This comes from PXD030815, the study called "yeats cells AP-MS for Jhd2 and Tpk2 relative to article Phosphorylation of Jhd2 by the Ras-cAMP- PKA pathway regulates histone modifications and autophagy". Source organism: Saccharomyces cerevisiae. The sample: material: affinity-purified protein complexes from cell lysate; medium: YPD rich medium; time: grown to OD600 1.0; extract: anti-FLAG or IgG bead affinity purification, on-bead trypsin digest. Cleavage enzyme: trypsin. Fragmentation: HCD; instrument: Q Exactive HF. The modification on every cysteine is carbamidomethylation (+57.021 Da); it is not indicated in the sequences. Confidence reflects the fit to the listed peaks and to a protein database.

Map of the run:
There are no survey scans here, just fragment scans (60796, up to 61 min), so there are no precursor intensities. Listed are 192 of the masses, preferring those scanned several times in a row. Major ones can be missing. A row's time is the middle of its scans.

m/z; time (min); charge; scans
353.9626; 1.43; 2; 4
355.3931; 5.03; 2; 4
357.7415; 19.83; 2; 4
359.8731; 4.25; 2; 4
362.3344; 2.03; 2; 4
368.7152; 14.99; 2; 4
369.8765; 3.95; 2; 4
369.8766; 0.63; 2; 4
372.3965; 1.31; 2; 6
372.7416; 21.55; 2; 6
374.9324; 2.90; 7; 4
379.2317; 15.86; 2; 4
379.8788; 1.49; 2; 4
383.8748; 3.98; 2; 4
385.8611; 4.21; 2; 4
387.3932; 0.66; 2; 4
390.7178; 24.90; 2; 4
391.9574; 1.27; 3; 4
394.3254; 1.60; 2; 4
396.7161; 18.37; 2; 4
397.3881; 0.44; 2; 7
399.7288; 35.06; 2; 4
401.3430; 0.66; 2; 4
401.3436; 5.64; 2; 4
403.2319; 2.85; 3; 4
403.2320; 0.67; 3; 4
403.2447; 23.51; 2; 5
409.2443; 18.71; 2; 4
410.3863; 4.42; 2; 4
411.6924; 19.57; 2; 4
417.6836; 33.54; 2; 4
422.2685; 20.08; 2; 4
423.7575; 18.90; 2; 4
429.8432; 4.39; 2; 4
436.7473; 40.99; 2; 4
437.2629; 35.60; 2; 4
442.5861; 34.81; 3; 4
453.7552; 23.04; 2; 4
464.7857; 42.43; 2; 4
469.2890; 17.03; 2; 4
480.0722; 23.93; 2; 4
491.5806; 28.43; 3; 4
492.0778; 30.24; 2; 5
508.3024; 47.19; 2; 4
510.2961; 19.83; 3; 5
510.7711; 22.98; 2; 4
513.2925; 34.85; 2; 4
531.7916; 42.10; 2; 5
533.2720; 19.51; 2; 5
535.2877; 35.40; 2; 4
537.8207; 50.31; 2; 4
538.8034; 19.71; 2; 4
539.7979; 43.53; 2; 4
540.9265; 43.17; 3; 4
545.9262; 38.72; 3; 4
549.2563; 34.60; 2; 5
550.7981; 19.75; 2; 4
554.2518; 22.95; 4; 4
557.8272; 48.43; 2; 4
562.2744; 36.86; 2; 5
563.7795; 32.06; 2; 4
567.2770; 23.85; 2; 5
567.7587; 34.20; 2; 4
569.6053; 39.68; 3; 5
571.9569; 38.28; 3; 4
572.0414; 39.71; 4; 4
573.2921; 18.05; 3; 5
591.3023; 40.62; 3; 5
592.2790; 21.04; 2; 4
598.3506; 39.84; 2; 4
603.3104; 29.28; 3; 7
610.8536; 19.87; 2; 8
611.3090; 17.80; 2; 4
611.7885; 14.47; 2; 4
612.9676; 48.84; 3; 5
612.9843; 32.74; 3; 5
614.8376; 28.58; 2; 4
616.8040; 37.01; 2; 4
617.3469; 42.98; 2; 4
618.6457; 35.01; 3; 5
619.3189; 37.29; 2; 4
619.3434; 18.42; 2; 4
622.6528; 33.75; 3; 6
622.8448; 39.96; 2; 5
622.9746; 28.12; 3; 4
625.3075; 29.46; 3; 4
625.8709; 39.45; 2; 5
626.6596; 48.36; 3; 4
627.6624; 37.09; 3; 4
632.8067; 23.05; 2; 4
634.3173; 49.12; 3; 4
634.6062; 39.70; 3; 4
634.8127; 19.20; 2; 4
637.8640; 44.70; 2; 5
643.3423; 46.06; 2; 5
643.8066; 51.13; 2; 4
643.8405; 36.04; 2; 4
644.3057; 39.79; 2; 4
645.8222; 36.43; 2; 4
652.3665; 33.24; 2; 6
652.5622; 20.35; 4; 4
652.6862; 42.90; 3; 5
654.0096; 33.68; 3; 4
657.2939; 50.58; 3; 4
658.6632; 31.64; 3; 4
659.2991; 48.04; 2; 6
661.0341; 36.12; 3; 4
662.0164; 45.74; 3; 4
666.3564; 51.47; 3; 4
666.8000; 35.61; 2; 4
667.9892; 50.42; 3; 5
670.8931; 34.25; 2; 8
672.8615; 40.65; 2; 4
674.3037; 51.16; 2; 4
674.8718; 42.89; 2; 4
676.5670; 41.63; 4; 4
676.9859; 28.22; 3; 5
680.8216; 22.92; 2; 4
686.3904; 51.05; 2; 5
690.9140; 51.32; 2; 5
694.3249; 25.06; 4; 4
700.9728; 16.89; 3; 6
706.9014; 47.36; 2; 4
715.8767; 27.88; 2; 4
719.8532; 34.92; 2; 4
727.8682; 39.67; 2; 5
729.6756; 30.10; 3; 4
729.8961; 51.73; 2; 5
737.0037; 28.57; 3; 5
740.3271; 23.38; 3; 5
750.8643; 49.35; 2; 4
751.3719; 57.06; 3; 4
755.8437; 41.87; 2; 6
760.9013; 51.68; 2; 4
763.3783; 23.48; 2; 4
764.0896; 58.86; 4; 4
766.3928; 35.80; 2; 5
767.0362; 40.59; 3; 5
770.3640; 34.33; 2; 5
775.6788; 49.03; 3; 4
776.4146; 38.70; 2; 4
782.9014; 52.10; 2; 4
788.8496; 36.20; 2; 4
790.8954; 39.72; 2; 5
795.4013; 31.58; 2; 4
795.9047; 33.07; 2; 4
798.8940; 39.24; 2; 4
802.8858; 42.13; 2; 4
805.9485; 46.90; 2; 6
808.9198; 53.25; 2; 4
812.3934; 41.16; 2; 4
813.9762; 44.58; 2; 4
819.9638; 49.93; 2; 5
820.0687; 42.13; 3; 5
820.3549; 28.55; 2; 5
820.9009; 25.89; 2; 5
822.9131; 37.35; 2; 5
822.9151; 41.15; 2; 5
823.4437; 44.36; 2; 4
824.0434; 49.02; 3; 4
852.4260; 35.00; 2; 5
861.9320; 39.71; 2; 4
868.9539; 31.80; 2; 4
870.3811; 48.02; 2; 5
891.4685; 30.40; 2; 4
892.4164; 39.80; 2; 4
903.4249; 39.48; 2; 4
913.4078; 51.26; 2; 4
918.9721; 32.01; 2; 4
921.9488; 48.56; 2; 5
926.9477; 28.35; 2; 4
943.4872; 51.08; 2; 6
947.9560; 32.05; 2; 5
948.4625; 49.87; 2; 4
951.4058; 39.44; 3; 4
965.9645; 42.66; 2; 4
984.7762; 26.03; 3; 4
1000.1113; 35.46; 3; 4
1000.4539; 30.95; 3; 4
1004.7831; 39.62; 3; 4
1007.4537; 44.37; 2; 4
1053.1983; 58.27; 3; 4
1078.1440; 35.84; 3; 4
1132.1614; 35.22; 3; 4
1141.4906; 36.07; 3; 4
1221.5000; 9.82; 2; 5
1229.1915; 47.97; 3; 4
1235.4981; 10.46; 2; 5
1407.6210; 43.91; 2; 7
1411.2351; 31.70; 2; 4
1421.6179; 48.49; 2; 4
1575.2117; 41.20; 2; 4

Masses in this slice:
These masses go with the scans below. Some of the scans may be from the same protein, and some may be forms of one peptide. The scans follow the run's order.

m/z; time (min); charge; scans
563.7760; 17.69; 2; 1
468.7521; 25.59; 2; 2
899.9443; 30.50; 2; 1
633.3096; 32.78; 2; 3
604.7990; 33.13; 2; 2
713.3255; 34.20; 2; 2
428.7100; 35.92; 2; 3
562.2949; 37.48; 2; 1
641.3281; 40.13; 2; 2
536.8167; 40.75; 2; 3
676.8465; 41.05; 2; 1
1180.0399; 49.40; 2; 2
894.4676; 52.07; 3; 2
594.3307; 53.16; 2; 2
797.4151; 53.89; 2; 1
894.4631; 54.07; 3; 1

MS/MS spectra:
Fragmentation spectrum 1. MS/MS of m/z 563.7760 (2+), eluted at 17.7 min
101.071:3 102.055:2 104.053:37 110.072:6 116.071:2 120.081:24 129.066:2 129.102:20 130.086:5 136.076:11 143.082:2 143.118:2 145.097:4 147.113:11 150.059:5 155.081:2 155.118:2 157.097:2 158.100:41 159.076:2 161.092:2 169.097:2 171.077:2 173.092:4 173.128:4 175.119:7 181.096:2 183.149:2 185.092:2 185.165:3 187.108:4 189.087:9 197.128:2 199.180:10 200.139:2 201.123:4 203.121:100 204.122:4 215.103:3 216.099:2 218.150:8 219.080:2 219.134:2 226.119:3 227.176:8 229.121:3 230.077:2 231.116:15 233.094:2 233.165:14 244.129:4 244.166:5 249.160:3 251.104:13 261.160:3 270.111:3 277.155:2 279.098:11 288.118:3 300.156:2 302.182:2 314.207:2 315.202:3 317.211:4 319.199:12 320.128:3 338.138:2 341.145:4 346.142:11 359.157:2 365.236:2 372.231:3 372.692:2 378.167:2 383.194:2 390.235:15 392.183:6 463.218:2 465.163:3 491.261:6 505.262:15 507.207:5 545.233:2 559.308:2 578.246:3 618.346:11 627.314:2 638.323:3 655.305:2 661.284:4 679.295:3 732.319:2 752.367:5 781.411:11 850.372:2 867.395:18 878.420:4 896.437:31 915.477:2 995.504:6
Peak annotations: 147.113 [y1], 218.150 [y2], 319.199 [y3], 390.235 [y4], 505.262 [y5], 618.346 [y6], 781.411 [y7], 896.437 [y8], 995.504 [y9], 231.116 [b2], 346.142 [b3], 129.102 [y1-H2O], 130.086 [y1-NH3], 200.139 [y2-H2O], 201.123 [y2-NH3], 244.129 [y5-H2O(2+)], 878.420 [y8-H2O], 203.121 [a2], 145.097 [internal-AT-CO], 155.081 [internal-AT-H2O], 173.092 [internal-AT], 187.108 [internal-VD-CO], 215.103 [internal-VD], 229.121 [internal-ID], 249.160 [internal-YI-CO], 251.104 [internal-DY-CO], 270.111 [internal-DAT-H2O], 277.155 [internal-YI], 279.098 [internal-DY], 288.118 [internal-DAT], 300.156 [internal-IDA], 359.157 [internal-DATA], 378.167 [internal-VDY], 392.183 [internal-DYI], 463.218 [internal-YIDA], 507.207 [internal-DYID], 104.053 [Imm-M], 136.076 [Imm-Y]
Candidate: MVDYIDATAK
ID confidence: 99%

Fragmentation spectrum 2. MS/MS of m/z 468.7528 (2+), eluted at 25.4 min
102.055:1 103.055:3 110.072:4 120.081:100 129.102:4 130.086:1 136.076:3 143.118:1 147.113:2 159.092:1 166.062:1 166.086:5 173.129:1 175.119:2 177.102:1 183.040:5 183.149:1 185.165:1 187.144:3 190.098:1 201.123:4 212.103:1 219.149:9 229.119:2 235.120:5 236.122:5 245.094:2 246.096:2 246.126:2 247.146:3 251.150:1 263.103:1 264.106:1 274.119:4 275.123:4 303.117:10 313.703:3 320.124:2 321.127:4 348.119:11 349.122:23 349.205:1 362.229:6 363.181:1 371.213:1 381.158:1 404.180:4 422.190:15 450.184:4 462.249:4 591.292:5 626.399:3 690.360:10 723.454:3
Peak annotations: 175.119 [y1], 363.181 [y3], 462.249 [y4], 591.292 [y5], 690.360 [y6], 247.146 [b2], 219.149 [a2], 201.123 [internal-VE-CO], 229.119 [internal-VE], 102.055 [Imm-E], 120.081 [Imm-F]
Candidate: FVVEVMGR
ID confidence: 70%

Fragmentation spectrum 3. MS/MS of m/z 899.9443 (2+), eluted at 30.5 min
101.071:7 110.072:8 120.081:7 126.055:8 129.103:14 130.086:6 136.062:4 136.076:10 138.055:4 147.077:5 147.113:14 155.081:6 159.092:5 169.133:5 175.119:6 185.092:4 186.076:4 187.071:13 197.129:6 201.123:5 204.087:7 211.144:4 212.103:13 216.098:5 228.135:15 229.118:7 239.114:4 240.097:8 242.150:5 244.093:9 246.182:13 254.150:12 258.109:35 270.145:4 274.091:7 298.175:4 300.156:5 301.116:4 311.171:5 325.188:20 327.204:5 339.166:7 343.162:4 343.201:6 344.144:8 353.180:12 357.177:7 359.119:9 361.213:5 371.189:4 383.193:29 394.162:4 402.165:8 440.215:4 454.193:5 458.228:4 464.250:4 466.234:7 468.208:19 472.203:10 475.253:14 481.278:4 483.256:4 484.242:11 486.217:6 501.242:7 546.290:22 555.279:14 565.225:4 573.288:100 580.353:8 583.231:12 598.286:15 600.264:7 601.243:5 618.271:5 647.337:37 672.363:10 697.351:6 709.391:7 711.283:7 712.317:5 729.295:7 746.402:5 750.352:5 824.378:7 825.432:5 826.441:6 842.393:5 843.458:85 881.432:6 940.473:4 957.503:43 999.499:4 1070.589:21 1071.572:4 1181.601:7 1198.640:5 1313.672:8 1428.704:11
Peak annotations: 147.113 [y1], 246.182 [y2], 361.213 [y3], 475.253 [y4], 546.290 [y5], 647.337 [y6], 746.402 [y7], 843.458 [y8], 957.503 [y9], 1070.589 [y10], 1198.640 [y11], 1313.672 [y12], 1428.704 [y13], 187.071 [b2], 258.109 [b3], 371.189 [b4], 486.217 [b5], 601.243 [b6], 729.295 [b7], 842.393 [b8], 129.103 [y1-H2O], 130.086 [y1-NH3], 343.201 [y3-H2O], 458.228 [y4-NH3], 826.441 [y8-NH3], 940.473 [y9-NH3], 1181.601 [y11-NH3], 240.097 [b3-H2O], 353.180 [b4-H2O], 468.208 [b5-H2O], 583.231 [b6-H2O], 711.283 [b7-H2O], 824.378 [b8-H2O], 169.133 [internal-PV-CO], 197.129 [internal-PV], 201.123 [internal-VT], 212.103 [internal-NP], 216.098 [internal-DQ-CO], 228.135 [internal-LN], 229.118 [internal-LD], 242.150 [internal-QL], 244.093 [internal-DQ], 298.175 [internal-PVT], 300.156 [internal-ALD], 301.116 [internal-AND], 311.171 [internal-NPV], 325.188 [internal-LNP], 344.144 [internal-LDD], 357.177 [internal-DQL], 359.119 [internal-DDQ], 402.165 [internal-TAND], 472.203 [internal-LDDQ], 483.256 [internal-PVTAN], 598.286 [internal-PVTAND], 101.071 [Imm-Q]
Candidate: EGALDDQLNPVTANDVK
ID confidence: 99%

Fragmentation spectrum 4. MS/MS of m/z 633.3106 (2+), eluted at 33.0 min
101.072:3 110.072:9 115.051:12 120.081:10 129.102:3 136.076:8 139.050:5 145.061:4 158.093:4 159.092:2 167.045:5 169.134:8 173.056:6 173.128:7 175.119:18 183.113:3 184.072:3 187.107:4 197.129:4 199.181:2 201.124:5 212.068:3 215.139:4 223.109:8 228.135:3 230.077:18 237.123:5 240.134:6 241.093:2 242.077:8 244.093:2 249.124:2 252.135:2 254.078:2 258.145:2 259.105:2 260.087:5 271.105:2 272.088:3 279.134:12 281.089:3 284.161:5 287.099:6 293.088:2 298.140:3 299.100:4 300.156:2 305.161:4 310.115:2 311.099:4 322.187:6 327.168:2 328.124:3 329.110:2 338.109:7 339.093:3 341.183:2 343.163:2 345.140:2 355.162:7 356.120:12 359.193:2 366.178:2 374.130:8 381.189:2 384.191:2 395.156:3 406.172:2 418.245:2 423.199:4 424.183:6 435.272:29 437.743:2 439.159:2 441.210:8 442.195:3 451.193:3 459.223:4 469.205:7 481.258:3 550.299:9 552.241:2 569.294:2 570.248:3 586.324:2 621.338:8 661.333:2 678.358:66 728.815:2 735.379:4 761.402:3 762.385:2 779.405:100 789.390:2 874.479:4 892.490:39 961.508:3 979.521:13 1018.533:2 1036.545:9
Peak annotations: 175.119 [y1], 322.187 [y2], 435.272 [y3], 550.299 [y4], 621.338 [y5], 678.358 [y6], 779.405 [y7], 892.490 [y8], 979.521 [y9], 1036.545 [y10], 115.051 [b2], 230.077 [b3], 287.099 [b4], 374.130 [b5], 158.093 [y1-NH3], 305.161 [y2-NH3], 418.245 [y3-NH3], 661.333 [y6-NH3], 761.402 [y7-H2O], 762.385 [y7-NH3], 874.479 [y8-H2O], 437.743 [y8-H2O(2+)], 961.508 [y9-H2O], 481.258 [y9-H2O(2+)], 1018.533 [y10-H2O], 212.068 [b3-H2O], 356.120 [b5-H2O], 469.205 [b6-H2O], 570.248 [b7-H2O], 259.105 [a4], 145.061 [internal-GS], 173.056 [internal-GD], 173.128 [internal-SL-CO], 183.113 [internal-SL-H2O], 197.129 [internal-LT-H2O], 201.124 [internal-SL], 215.139 [internal-LT], 240.134 [internal-GSL-H2O], 242.077 [internal-DGS-H2O], 244.093 [internal-GAD], 258.145 [internal-GSL], 260.087 [internal-DGS], 300.156 [internal-ADL], 345.140 [internal-TGAD], 359.193 [internal-GSLT], 120.081 [Imm-F]
Candidate: GGDGSLTGADLFR
ID confidence: 99%

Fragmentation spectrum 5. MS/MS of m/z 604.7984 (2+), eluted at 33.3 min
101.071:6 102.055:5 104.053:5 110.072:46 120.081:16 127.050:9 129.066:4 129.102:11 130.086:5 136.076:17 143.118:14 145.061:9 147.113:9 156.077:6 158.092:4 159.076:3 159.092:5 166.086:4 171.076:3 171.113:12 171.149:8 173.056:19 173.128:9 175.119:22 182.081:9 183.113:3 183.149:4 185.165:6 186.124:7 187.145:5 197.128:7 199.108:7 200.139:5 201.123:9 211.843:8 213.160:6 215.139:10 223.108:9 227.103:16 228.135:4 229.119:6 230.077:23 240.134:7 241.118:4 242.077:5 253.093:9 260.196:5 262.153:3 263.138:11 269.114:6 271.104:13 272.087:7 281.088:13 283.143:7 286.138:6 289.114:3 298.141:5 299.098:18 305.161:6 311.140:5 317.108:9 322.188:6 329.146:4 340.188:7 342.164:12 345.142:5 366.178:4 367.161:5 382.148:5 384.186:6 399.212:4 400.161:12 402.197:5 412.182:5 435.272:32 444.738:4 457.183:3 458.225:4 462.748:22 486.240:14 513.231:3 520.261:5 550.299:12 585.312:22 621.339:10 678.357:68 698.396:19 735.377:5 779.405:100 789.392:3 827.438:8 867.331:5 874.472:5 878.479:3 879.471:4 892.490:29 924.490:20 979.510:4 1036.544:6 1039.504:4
Relative to scan 4, the neutral mass is about 57.02 Da lighter. The peaks in common include scan 4's y2, y3, y4, y5, y6, y7, y8 and y10. Shifted by that mass: that scan's b3 to 173.056 (b2 here), b4 to 230.077 (b3 here), b5 to 317.108 (b4 here).
Peak annotations: 175.119 [y1], 322.188 [y2], 435.272 [y3], 550.299 [y4], 621.339 [y5], 678.357 [y6], 779.405 [y7], 892.490 [y8], 1036.544 [y10], 173.056 [b2], 230.077 [b3], 317.108 [b4], 158.092 [y1-NH3], 305.161 [y2-NH3], 874.472 [y8-H2O], 299.098 [b4-H2O], 412.182 [b5-H2O], 513.231 [b6-H2O], 145.061 [a2], 289.114 [a4], 345.142 [internal-TGAD], 120.081 [Imm-F]
Candidate: GDGSLTGADLFR
ID confidence: 99%

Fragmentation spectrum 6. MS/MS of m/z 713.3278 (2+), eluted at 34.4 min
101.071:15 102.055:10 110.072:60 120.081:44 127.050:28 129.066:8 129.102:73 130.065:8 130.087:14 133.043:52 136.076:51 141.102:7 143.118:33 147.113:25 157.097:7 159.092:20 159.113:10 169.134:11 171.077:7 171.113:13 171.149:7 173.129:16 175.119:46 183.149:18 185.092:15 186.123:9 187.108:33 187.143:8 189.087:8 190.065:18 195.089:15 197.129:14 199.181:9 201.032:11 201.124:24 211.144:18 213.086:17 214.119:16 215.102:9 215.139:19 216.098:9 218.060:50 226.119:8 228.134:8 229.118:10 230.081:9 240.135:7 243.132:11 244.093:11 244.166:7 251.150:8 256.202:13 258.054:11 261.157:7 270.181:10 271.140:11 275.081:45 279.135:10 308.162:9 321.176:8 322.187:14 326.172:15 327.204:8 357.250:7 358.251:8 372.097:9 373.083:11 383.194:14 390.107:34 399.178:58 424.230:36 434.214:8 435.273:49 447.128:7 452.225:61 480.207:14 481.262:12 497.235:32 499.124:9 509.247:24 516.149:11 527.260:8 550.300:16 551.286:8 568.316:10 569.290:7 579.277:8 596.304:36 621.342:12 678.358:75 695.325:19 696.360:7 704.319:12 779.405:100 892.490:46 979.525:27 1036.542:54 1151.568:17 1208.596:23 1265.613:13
Compared with scan 4, this peptide measures about 160.03 Da heavier. Recurring here: scan 4's y3, y4, y5, y6, y7, y8, y9 and y10. Shifted by that mass: that scan's b2 to 275.081 (b3 here), b3 to 390.107 (b4 here), b4 to 447.128 (b5 here).
Peak annotations: 175.119 [y1], 322.187 [y2], 435.273 [y3], 550.300 [y4], 621.342 [y5], 678.358 [y6], 779.405 [y7], 892.490 [y8], 979.525 [y9], 1036.542 [y10], 1151.568 [y11], 1208.596 [y12], 1265.613 [y13], 218.060 [b2], 275.081 [b3], 390.107 [b4], 447.128 [b5], 481.262 [y9-H2O(2+)], 372.097 [b4-H2O], 516.149 [b6-H2O], 133.043 [a1], 190.065 [a2], 704.319 [precursor-H2O(2+)], 244.093 [internal-GAD], 120.081 [Imm-F]
Candidate: CGGDGSLTGADLFR
ID confidence: 99%

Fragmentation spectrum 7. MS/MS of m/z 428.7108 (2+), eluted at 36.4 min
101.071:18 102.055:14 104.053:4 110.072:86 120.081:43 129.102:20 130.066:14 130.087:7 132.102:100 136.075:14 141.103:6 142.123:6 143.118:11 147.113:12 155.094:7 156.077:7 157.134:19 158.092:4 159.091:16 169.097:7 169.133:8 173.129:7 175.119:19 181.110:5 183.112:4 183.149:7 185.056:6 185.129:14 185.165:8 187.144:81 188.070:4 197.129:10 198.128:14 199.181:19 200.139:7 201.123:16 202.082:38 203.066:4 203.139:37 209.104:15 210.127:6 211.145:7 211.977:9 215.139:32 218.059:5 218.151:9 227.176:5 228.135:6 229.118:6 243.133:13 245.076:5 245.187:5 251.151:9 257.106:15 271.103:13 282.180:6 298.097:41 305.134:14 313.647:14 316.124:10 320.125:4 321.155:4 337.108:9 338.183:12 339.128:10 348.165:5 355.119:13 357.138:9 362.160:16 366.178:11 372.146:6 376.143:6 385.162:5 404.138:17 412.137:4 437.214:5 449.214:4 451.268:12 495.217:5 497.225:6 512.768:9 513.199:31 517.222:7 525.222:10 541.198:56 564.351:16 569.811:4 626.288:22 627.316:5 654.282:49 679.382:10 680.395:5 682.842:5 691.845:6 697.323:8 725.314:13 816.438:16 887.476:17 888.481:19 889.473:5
Peak annotations: 132.102 [y1], 203.139 [y2], 298.097 [b2], 355.119 [b3], 541.198 [b4], 271.103 [b4(2+)], 654.282 [b5], 725.314 [b6], 185.129 [y2-H2O], 337.108 [b3-H2O], 626.288 [a5], 697.323 [a6], 404.138 [internal-CGW], 517.222 [internal-CGWL], 110.072 [Imm-H], 159.091 [Imm-W]
Candidate: HCGWLAL
ID confidence: 90%

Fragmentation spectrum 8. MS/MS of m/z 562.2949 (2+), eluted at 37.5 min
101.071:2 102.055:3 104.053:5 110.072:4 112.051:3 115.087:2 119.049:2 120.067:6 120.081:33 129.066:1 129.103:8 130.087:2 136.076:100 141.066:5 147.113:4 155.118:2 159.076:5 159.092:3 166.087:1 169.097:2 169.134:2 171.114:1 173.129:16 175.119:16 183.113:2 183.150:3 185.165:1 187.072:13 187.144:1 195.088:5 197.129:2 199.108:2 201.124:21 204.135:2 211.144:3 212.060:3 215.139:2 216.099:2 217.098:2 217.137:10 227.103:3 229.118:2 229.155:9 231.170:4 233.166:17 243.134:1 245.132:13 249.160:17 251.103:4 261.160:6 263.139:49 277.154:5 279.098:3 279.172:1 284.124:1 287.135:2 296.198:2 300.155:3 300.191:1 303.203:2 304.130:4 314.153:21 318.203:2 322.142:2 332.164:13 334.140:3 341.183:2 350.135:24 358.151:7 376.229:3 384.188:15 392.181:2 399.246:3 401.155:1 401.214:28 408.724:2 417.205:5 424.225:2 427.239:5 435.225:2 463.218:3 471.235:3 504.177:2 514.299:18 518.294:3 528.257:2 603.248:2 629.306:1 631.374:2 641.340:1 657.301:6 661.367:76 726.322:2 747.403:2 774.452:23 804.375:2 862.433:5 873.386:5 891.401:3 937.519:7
Peak annotations: 175.119 [y1], 401.214 [y3], 514.299 [y4], 661.367 [y5], 774.452 [y6], 937.519 [y7], 187.072 [b2], 350.135 [b3], 463.218 [b4], 287.135 [y2-NH3], 384.188 [y3-NH3], 159.076 [a2], 322.142 [a3], 435.225 [a4], 183.150 [internal-IP-CO], 199.108 [internal-PE-CO], 211.144 [internal-IP], 227.103 [internal-PE], 233.166 [internal-IF-CO], 249.160 [internal-YI-CO], 251.103 [internal-DY-CO], 261.160 [internal-IF], 277.154 [internal-YI], 279.098 [internal-DY], 392.181 [internal-DYI], 424.225 [internal-YIF], 102.055 [Imm-E], 120.081 [Imm-F], 136.076 [Imm-Y]
Candidate: ADYIFIPER
ID confidence: 99%

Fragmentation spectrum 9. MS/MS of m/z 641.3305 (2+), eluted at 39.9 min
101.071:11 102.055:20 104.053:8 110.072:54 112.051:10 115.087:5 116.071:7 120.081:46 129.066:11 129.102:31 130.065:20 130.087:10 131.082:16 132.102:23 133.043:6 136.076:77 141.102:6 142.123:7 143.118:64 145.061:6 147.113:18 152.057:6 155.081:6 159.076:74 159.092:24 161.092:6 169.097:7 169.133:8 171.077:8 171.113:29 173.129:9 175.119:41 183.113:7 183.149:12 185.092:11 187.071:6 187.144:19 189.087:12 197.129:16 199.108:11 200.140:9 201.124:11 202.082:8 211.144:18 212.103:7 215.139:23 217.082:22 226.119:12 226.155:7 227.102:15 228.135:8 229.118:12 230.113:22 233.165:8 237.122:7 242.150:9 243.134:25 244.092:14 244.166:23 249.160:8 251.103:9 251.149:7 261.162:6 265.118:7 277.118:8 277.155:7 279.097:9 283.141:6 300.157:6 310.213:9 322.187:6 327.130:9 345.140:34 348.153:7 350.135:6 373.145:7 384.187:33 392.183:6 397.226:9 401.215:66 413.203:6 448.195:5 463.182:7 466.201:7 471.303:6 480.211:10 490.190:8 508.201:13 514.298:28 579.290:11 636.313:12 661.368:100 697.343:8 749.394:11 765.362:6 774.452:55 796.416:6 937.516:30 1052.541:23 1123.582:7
Against scan 8, the neutral mass is about 158.07 Da heavier. The peaks in common include that scan's y1, y3, y4, y5, y6 and y7. Moved by the same mass: scan 8's b2 to 345.140 (b4 here), b3 to 508.201 (b5 here).
Peak annotations: 175.119 [y1], 401.215 [y3], 514.298 [y4], 661.368 [y5], 774.452 [y6], 937.516 [y7], 1052.541 [y8], 1123.582 [y9], 159.076 [b2], 230.113 [b3], 345.140 [b4], 508.201 [b5], 384.187 [y3-NH3], 212.103 [b3-H2O], 327.130 [b4-H2O], 490.190 [b5-H2O], 131.082 [a2], 480.211 [a5], 101.071 [internal-GA-CO], 129.066 [internal-GA], 183.149 [internal-IP-CO], 187.071 [internal-AD], 199.108 [internal-PE-CO], 211.144 [internal-IP], 227.102 [internal-PE], 233.165 [internal-IF-CO], 244.092 [internal-GAD], 249.160 [internal-YI-CO], 251.103 [internal-DY-CO], 261.162 [internal-IF], 277.155 [internal-YI], 279.097 [internal-DY], 350.135 [internal-ADY], 392.183 [internal-DYI], 102.055 [Imm-E], 120.081 [Imm-F], 136.076 [Imm-Y]
Candidate: TGADYIFIPER
ID confidence: 90%

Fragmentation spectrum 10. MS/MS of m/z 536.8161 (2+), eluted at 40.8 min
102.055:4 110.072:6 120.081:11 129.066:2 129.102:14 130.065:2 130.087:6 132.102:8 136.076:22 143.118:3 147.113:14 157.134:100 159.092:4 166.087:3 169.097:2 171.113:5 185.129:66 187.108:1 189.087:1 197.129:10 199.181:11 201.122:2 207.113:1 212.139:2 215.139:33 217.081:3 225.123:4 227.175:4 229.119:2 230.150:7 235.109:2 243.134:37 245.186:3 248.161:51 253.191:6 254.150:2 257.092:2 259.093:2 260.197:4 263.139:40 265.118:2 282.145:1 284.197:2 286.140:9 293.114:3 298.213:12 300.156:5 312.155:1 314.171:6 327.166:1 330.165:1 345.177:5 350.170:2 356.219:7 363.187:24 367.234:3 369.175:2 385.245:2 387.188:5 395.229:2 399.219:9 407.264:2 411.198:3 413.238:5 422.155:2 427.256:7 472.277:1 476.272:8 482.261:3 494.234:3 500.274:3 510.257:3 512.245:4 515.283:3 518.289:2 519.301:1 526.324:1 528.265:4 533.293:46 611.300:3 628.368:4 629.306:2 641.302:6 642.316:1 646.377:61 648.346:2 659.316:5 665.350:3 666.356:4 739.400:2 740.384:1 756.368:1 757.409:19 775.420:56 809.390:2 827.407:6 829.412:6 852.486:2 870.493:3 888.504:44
Peak annotations: 147.113 [y1], 248.161 [y2], 363.187 [y3], 476.272 [y4], 533.293 [y5], 646.377 [y6], 775.420 [y7], 888.504 [y8], 185.129 [b2], 298.213 [b3], 427.256 [b4], 129.102 [y1-H2O], 130.087 [y1-NH3], 230.150 [y2-H2O], 345.177 [y3-H2O], 515.283 [y5-H2O], 628.368 [y6-H2O], 757.409 [y7-H2O], 870.493 [y8-H2O], 157.134 [a2], 143.118 [internal-LG-CO], 171.113 [internal-LG], 189.087 [internal-DT-CO], 199.181 [internal-LI-CO], 201.122 [internal-LD-CO], 215.139 [internal-IE-CO], 217.081 [internal-DT], 225.123 [internal-IE-H2O], 227.175 [internal-LI], 229.119 [internal-LD], 243.134 [internal-IE], 282.145 [internal-ELG-H2O], 284.197 [internal-LGL], 286.140 [internal-GLD], 300.156 [internal-ELG], 312.155 [internal-LDT-H2O], 330.165 [internal-LDT], 356.219 [internal-LIE], 387.188 [internal-GLDT], 413.238 [internal-IELG], 102.055 [Imm-E]
Candidate: ALIELGLDTK
ID confidence: 99%

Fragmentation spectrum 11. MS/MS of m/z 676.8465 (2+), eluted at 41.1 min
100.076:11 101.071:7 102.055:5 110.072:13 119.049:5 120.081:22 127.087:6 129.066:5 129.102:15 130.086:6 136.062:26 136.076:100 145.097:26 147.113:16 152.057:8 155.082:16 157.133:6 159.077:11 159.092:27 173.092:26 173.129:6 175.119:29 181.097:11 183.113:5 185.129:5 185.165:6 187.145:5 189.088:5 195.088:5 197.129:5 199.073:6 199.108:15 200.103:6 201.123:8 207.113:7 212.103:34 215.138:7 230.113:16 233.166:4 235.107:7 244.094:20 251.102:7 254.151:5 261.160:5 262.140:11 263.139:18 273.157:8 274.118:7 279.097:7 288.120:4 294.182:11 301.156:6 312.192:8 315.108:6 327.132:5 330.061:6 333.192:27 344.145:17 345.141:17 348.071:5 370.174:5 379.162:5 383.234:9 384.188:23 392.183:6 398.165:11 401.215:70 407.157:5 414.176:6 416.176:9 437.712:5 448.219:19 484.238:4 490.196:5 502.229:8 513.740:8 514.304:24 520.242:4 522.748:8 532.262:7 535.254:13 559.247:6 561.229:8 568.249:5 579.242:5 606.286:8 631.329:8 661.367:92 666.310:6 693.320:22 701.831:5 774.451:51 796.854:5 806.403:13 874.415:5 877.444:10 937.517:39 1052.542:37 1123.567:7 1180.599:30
Against scan 9, the neutral mass is about 71.03 Da heavier. Recurring here: that scan's y1, y3, y4, y5, y6, y7 and y8. Shifted by that mass: that scan's b2 to 230.113 (b3 here), b4 to 416.176 (b5 here), b5 to 579.242 (b6 here).
Peak annotations: 175.119 [y1], 401.215 [y3], 514.304 [y4], 661.367 [y5], 774.451 [y6], 937.517 [y7], 1052.542 [y8], 1180.599 [y10], 173.092 [b2], 230.113 [b3], 416.176 [b5], 579.242 [b6], 384.188 [y3-NH3], 155.082 [b2-H2O], 212.103 [b3-H2O], 398.165 [b5-H2O], 561.229 [b6-H2O], 145.097 [a2], 101.071 [internal-GA-CO], 129.066 [internal-GA], 159.077 [internal-TG], 233.166 [internal-IF-CO], 244.094 [internal-GAD], 251.102 [internal-DY-CO], 261.160 [internal-IF], 279.097 [internal-DY], 345.141 [internal-TGAD], 392.183 [internal-DYI], 407.157 [internal-GADY], 102.055 [Imm-E], 120.081 [Imm-F], 136.076 [Imm-Y]
Candidate: ATGADYIFIPER
ID confidence: 99%

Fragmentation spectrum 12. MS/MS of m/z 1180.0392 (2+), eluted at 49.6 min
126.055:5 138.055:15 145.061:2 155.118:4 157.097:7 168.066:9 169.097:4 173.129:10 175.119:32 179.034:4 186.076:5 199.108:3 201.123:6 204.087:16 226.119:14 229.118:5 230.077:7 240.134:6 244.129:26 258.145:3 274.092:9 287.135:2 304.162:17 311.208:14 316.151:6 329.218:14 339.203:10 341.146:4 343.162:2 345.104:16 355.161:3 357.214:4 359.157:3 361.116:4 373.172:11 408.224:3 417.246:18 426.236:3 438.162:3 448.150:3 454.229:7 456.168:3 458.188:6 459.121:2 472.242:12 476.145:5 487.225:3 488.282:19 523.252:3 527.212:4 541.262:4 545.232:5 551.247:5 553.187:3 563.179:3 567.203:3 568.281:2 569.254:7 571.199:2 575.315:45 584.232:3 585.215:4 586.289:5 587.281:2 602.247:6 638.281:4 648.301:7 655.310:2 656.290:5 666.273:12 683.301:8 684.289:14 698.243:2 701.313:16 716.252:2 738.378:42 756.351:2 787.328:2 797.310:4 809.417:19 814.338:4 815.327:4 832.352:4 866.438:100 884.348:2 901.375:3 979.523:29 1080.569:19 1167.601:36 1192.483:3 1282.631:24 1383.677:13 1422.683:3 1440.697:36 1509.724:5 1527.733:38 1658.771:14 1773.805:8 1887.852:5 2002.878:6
Peak annotations: 175.119 [y1], 304.162 [y2], 417.246 [y3], 488.282 [y4], 575.315 [y5], 738.378 [y6], 809.417 [y7], 866.438 [y8], 979.523 [y9], 1080.569 [y10], 1167.601 [y11], 1282.631 [y12], 1383.677 [y13], 1440.697 [y14], 1527.733 [y15], 1658.771 [y16], 1773.805 [y17], 1887.852 [y18], 2002.878 [y19], 157.097 [b2], 244.129 [b3], 357.214 [b4], 472.242 [b5], 586.289 [b6], 701.313 [b7], 832.352 [b8], 1192.483 [b12], 287.135 [y2-NH3], 1422.683 [y14-H2O], 1509.724 [y15-H2O], 226.119 [b3-H2O], 339.203 [b4-H2O], 454.229 [b5-H2O], 569.254 [b6-NH3], 683.301 [b7-H2O], 684.289 [b7-NH3], 814.338 [b8-H2O], 815.327 [b8-NH3], 901.375 [b9-H2O], 329.218 [a4], 145.061 [internal-GS], 173.129 [internal-SI-CO], 201.123 [internal-SI], 229.118 [internal-ID], 230.077 [internal-DN], 240.134 [internal-GSI-H2O], 258.145 [internal-GSI], 316.151 [internal-SID], 343.162 [internal-IDN], 345.104 [internal-DND], 361.116 [internal-NDM], 373.172 [internal-GSID], 448.150 [internal-NDMS], 458.188 [internal-IDND], 476.145 [internal-DNDM]
Candidate: VGSIDNDMSGTDSTIGAYSALER
ID confidence: 99%

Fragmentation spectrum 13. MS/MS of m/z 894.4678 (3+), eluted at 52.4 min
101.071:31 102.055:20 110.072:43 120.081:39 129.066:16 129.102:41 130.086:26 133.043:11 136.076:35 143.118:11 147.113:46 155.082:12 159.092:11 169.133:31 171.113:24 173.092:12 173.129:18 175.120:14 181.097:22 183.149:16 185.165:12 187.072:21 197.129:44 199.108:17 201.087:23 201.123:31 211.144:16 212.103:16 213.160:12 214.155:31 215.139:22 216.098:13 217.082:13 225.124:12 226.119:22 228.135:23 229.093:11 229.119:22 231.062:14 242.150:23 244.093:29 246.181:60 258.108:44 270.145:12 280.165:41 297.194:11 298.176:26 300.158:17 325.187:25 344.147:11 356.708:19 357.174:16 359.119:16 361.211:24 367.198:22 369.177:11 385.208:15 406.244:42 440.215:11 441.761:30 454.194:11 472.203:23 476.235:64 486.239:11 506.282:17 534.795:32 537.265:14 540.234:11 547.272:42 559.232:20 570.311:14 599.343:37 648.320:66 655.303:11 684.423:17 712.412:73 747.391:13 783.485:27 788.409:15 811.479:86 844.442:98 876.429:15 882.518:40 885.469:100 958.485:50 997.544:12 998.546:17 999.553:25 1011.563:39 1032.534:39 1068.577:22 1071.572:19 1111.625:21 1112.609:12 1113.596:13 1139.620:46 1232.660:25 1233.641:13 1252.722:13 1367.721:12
Relative to scan 3, the neutral mass is about 882.51 Da heavier. Shared peaks include that scan's y1, y2 and y3.
Peak annotations: 147.113 [y1], 246.181 [y2], 361.211 [y3], 476.235 [y4], 547.272 [y5], 648.320 [y6], 747.391 [y7], 844.442 [y8], 958.485 [y9], 1071.572 [y10], 486.239 [b4], 712.412 [b6], 356.708 [b6(2+)], 811.479 [b7], 406.244 [b7(2+)], 882.518 [b8], 441.761 [b8(2+)], 1011.563 [b9], 506.282 [b9(2+)], 1068.577 [b10], 534.795 [b10(2+)], 1139.620 [b11], 570.311 [b11(2+)], 1367.721 [b13], 129.102 [y1-H2O], 130.086 [y1-NH3], 783.485 [a7], 1111.625 [a11], 242.150 [internal-GAL], 258.108 [internal-AEG], 280.165 [internal-PVT-H2O], 298.176 [internal-PVT], 300.158 [internal-VAE], 325.187 [internal-LNP], 344.147 [internal-LDD], 357.174 [internal-DQL], 359.119 [internal-DDQ], 472.203 [internal-LDDQ], 101.071 [Imm-Q], 102.055 [Imm-E]
Candidate: RNNTIIVAEGALDDQLNPVTAN[Deamidated]DVK
ID confidence: 90%

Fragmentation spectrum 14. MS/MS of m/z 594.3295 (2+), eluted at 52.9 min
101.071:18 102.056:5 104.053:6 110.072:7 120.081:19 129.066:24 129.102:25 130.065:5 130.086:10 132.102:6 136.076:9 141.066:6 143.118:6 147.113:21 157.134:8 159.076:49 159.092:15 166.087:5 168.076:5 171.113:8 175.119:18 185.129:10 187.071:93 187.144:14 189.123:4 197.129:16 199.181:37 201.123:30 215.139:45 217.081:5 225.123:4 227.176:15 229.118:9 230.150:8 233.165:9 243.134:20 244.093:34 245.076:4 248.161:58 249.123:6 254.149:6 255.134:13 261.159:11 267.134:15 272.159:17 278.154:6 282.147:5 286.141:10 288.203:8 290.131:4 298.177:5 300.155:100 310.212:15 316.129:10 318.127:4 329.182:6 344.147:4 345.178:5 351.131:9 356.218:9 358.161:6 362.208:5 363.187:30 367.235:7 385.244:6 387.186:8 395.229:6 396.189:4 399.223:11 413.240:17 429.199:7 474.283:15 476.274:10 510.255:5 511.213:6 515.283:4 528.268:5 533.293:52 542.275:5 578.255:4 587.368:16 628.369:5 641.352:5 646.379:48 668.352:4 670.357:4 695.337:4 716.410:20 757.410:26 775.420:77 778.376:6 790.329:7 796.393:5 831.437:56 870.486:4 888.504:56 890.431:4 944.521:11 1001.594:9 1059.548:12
Relative to scan 10, this peptide measures about 115.03 Da heavier. The peaks in common include that scan's y1, y2, y3, y4, y5, y6, y7 and y8. Moved by the same mass: that scan's b2 to 300.155 (b3 here), b3 to 413.240 (b4 here).
Peak annotations: 147.113 [y1], 248.161 [y2], 363.187 [y3], 476.274 [y4], 533.293 [y5], 646.379 [y6], 775.420 [y7], 888.504 [y8], 1001.594 [y9], 187.071 [b2], 300.155 [b3], 413.240 [b4], 129.102 [y1-H2O], 130.086 [y1-NH3], 230.150 [y2-H2O], 345.178 [y3-H2O], 515.283 [y5-H2O], 628.369 [y6-H2O], 757.410 [y7-H2O], 870.486 [y8-H2O], 282.147 [b3-H2O], 395.229 [b4-H2O], 159.076 [a2], 272.159 [a3], 385.244 [a4], 143.118 [internal-LG-CO], 157.134 [internal-AL-CO], 171.113 [internal-LG], 185.129 [internal-AL], 199.181 [internal-LI-CO], 201.123 [internal-LD-CO], 215.139 [internal-IE-CO], 217.081 [internal-DT], 225.123 [internal-IE-H2O], 227.176 [internal-LI], 229.118 [internal-LD], 243.134 [internal-IE], 286.141 [internal-GLD], 356.218 [internal-LIE], 387.186 [internal-GLDT], 399.223 [internal-LGLD], 102.056 [Imm-E]
Candidate: DALIELGLDTK
ID confidence: 99%

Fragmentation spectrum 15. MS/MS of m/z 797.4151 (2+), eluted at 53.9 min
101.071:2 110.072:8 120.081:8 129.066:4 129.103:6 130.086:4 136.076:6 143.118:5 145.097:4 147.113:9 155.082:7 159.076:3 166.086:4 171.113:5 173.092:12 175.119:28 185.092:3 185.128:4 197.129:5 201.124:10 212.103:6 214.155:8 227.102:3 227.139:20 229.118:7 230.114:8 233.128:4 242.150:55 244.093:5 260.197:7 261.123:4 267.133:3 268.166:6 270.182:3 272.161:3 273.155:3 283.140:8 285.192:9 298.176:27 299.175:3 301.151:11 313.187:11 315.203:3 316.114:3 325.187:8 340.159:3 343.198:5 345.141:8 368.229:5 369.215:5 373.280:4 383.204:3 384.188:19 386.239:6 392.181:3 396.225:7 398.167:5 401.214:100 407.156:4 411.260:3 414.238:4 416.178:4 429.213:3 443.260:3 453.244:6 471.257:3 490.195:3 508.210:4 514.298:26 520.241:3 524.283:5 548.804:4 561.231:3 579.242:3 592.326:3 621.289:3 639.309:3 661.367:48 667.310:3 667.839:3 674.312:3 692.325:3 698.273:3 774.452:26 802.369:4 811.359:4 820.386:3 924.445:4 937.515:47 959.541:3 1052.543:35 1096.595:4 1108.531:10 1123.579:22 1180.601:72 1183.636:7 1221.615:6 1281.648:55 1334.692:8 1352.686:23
Compared with scan 11, the neutral mass is about 241.14 Da heavier. Shared peaks include that scan's y1, y3, y4, y5, y6, y7, y8 and y10. Moved by the same mass: that scan's b2 to 414.238 (b5 here), b3 to 471.257 (b6 here), b6 to 820.386 (b9 here).
Peak annotations: 175.119 [y1], 401.214 [y3], 514.298 [y4], 661.367 [y5], 774.452 [y6], 937.515 [y7], 1052.543 [y8], 1123.579 [y9], 1180.601 [y10], 1281.648 [y11], 1352.686 [y12], 129.066 [b2], 242.150 [b3], 313.187 [b4], 414.238 [b5], 471.257 [b6], 820.386 [b9], 383.204 [y3-H2O], 384.188 [y3-NH3], 667.839 [y12-H2O(2+)], 396.225 [b5-H2O], 453.244 [b6-H2O], 524.283 [b7-H2O], 639.309 [b8-H2O], 802.369 [b9-H2O], 101.071 [a2], 214.155 [a3], 285.192 [a4], 386.239 [a5], 443.260 [a6], 143.118 [internal-GI-CO], 145.097 [internal-AT-CO], 155.082 [internal-AT-H2O], 159.076 [internal-TG], 171.113 [internal-GI], 173.092 [internal-AT], 185.128 [internal-IA], 212.103 [internal-ATG-H2O], 227.102 [internal-PE], 230.114 [internal-ATG], 244.093 [internal-GAD], 301.151 [internal-ATGA], 343.198 [internal-GIAT], 345.141 [internal-TGAD], 392.181 [internal-DYI], 407.156 [internal-GADY], 120.081 [Imm-F], 136.076 [Imm-Y]
Candidate: AGIATGADYIFIPER
ID confidence: 99%

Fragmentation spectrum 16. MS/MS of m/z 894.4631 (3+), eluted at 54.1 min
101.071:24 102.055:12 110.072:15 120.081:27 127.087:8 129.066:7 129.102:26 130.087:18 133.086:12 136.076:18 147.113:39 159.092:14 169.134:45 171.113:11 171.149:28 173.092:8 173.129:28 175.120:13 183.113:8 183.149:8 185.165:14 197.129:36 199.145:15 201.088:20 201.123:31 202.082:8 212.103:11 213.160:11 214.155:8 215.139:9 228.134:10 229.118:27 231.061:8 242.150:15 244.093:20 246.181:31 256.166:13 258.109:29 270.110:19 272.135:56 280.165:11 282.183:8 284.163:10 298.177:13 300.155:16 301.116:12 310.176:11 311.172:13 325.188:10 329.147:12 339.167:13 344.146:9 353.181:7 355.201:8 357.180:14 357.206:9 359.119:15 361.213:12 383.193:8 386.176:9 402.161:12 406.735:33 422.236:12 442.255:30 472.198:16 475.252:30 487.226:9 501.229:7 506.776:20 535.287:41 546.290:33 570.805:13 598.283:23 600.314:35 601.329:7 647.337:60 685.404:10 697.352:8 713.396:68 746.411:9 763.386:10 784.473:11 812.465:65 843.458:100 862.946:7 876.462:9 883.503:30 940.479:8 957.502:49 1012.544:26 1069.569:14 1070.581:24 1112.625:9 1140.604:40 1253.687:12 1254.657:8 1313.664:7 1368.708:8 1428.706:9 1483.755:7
Same precursor as scan 13, but 2 min later. A modification may sit on another residue here, which would move the fragments between the two sites. Recurring here: scan 13's y1, y2 and y3.
Peak annotations: 147.113 [y1], 246.181 [y2], 361.213 [y3], 475.252 [y4], 546.290 [y5], 647.337 [y6], 746.411 [y7], 843.458 [y8], 422.236 [y8(2+)], 957.502 [y9], 1070.581 [y10], 1313.664 [y12], 1428.706 [y13], 272.135 [b2], 386.176 [b3], 487.226 [b4], 600.314 [b5], 713.396 [b6], 357.206 [b6(2+)], 812.465 [b7], 406.735 [b7(2+)], 883.503 [b8], 442.255 [b8(2+)], 1012.544 [b9], 506.776 [b9(2+)], 1069.569 [b10], 535.287 [b10(2+)], 1140.604 [b11], 570.805 [b11(2+)], 1253.687 [b12], 1368.708 [b13], 1483.755 [b14], 862.946 [b16(2+)], 129.102 [y1-H2O], 130.087 [y1-NH3], 940.479 [y9-NH3], 685.404 [a6], 784.473 [a7], 129.066 [internal-GA], 169.134 [internal-PV-CO], 171.113 [internal-VA], 173.092 [internal-TA], 173.129 [internal-VT-CO], 183.113 [internal-VT-H2O], 185.165 [internal-IV-CO], 197.129 [internal-PV], 201.088 [internal-AE], 201.123 [internal-VT], 212.103 [internal-NP], 213.160 [internal-IV], 214.155 [internal-QL-CO], 215.139 [internal-TI], 228.134 [internal-LN], 229.118 [internal-LD], 231.061 [internal-DD], 242.150 [internal-QL], 244.093 [internal-DQ], 258.109 [internal-AEG], 280.165 [internal-PVT-H2O], 298.177 [internal-PVT], 300.155 [internal-VAE], 301.116 [internal-AND], 311.172 [internal-NPV], 325.188 [internal-LNP], 329.147 [internal-NDV], 344.146 [internal-LDD], 357.180 [internal-DQL], 359.119 [internal-DDQ], 402.161 [internal-TAND], 598.283 [internal-PVTAND], 101.071 [Imm-Q], 102.055 [Imm-E]
Candidate: RN[Deamidated]NTIIVAEGALDDQLNPVTANDVK
ID confidence: 75%
Close rivals: RNN[Deamidated]TIIVAEGALDDQLNPVTANDVK (20%)
Too few site-determining ions to place the modification firmly.

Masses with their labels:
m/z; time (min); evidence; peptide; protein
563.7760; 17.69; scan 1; MVDYIDATAK; PFK1
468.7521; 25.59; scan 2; FVVEVMGR (uncertain); PFK1 (or a close relative), if the peptide is right
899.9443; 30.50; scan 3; EGALDDQLNPVTANDVK; PFK1
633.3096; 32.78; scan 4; GGDGSLTGADLFR; PFK1 (or a close relative)
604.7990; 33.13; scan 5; GDGSLTGADLFR; PFK1 (or a close relative)
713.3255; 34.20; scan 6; CGGDGSLTGADLFR; PFK1 (or a close relative)
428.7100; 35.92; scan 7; HCGWLAL; PFK1
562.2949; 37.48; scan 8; ADYIFIPER; PFK1
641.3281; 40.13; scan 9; TGADYIFIPER; PFK1
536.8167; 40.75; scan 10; ALIELGLDTK; PFK1
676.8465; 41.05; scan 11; ATGADYIFIPER; PFK1
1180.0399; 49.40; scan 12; VGSIDNDMSGTDSTIGAYSALER; PFK1
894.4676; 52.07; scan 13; RNNTIIVAEGALDDQLNPVTAN[Deamidated]DVK; PFK1
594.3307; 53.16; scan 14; DALIELGLDTK; PFK1
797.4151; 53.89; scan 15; AGIATGADYIFIPER; PFK1
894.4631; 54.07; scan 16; RN[Deamidated]NTIIVAEGALDDQLNPVTANDVK (site uncertain); PFK1

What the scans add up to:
- Scans 1, 3, 4, 5, 6, 7, 8, 9, 10, 11, 12, 13, 14, 15 and 16: 14 peptides of ATP-dependent 6-phosphofructokinase subunit alpha (PFK1, P16861). These scans cover residues 306-319, 352-374, 378-387, 401-407, 409-423 and 447-482 of its 987 residues. 3 of the peptides could also come from a close relative. Scan 2 may belong here too.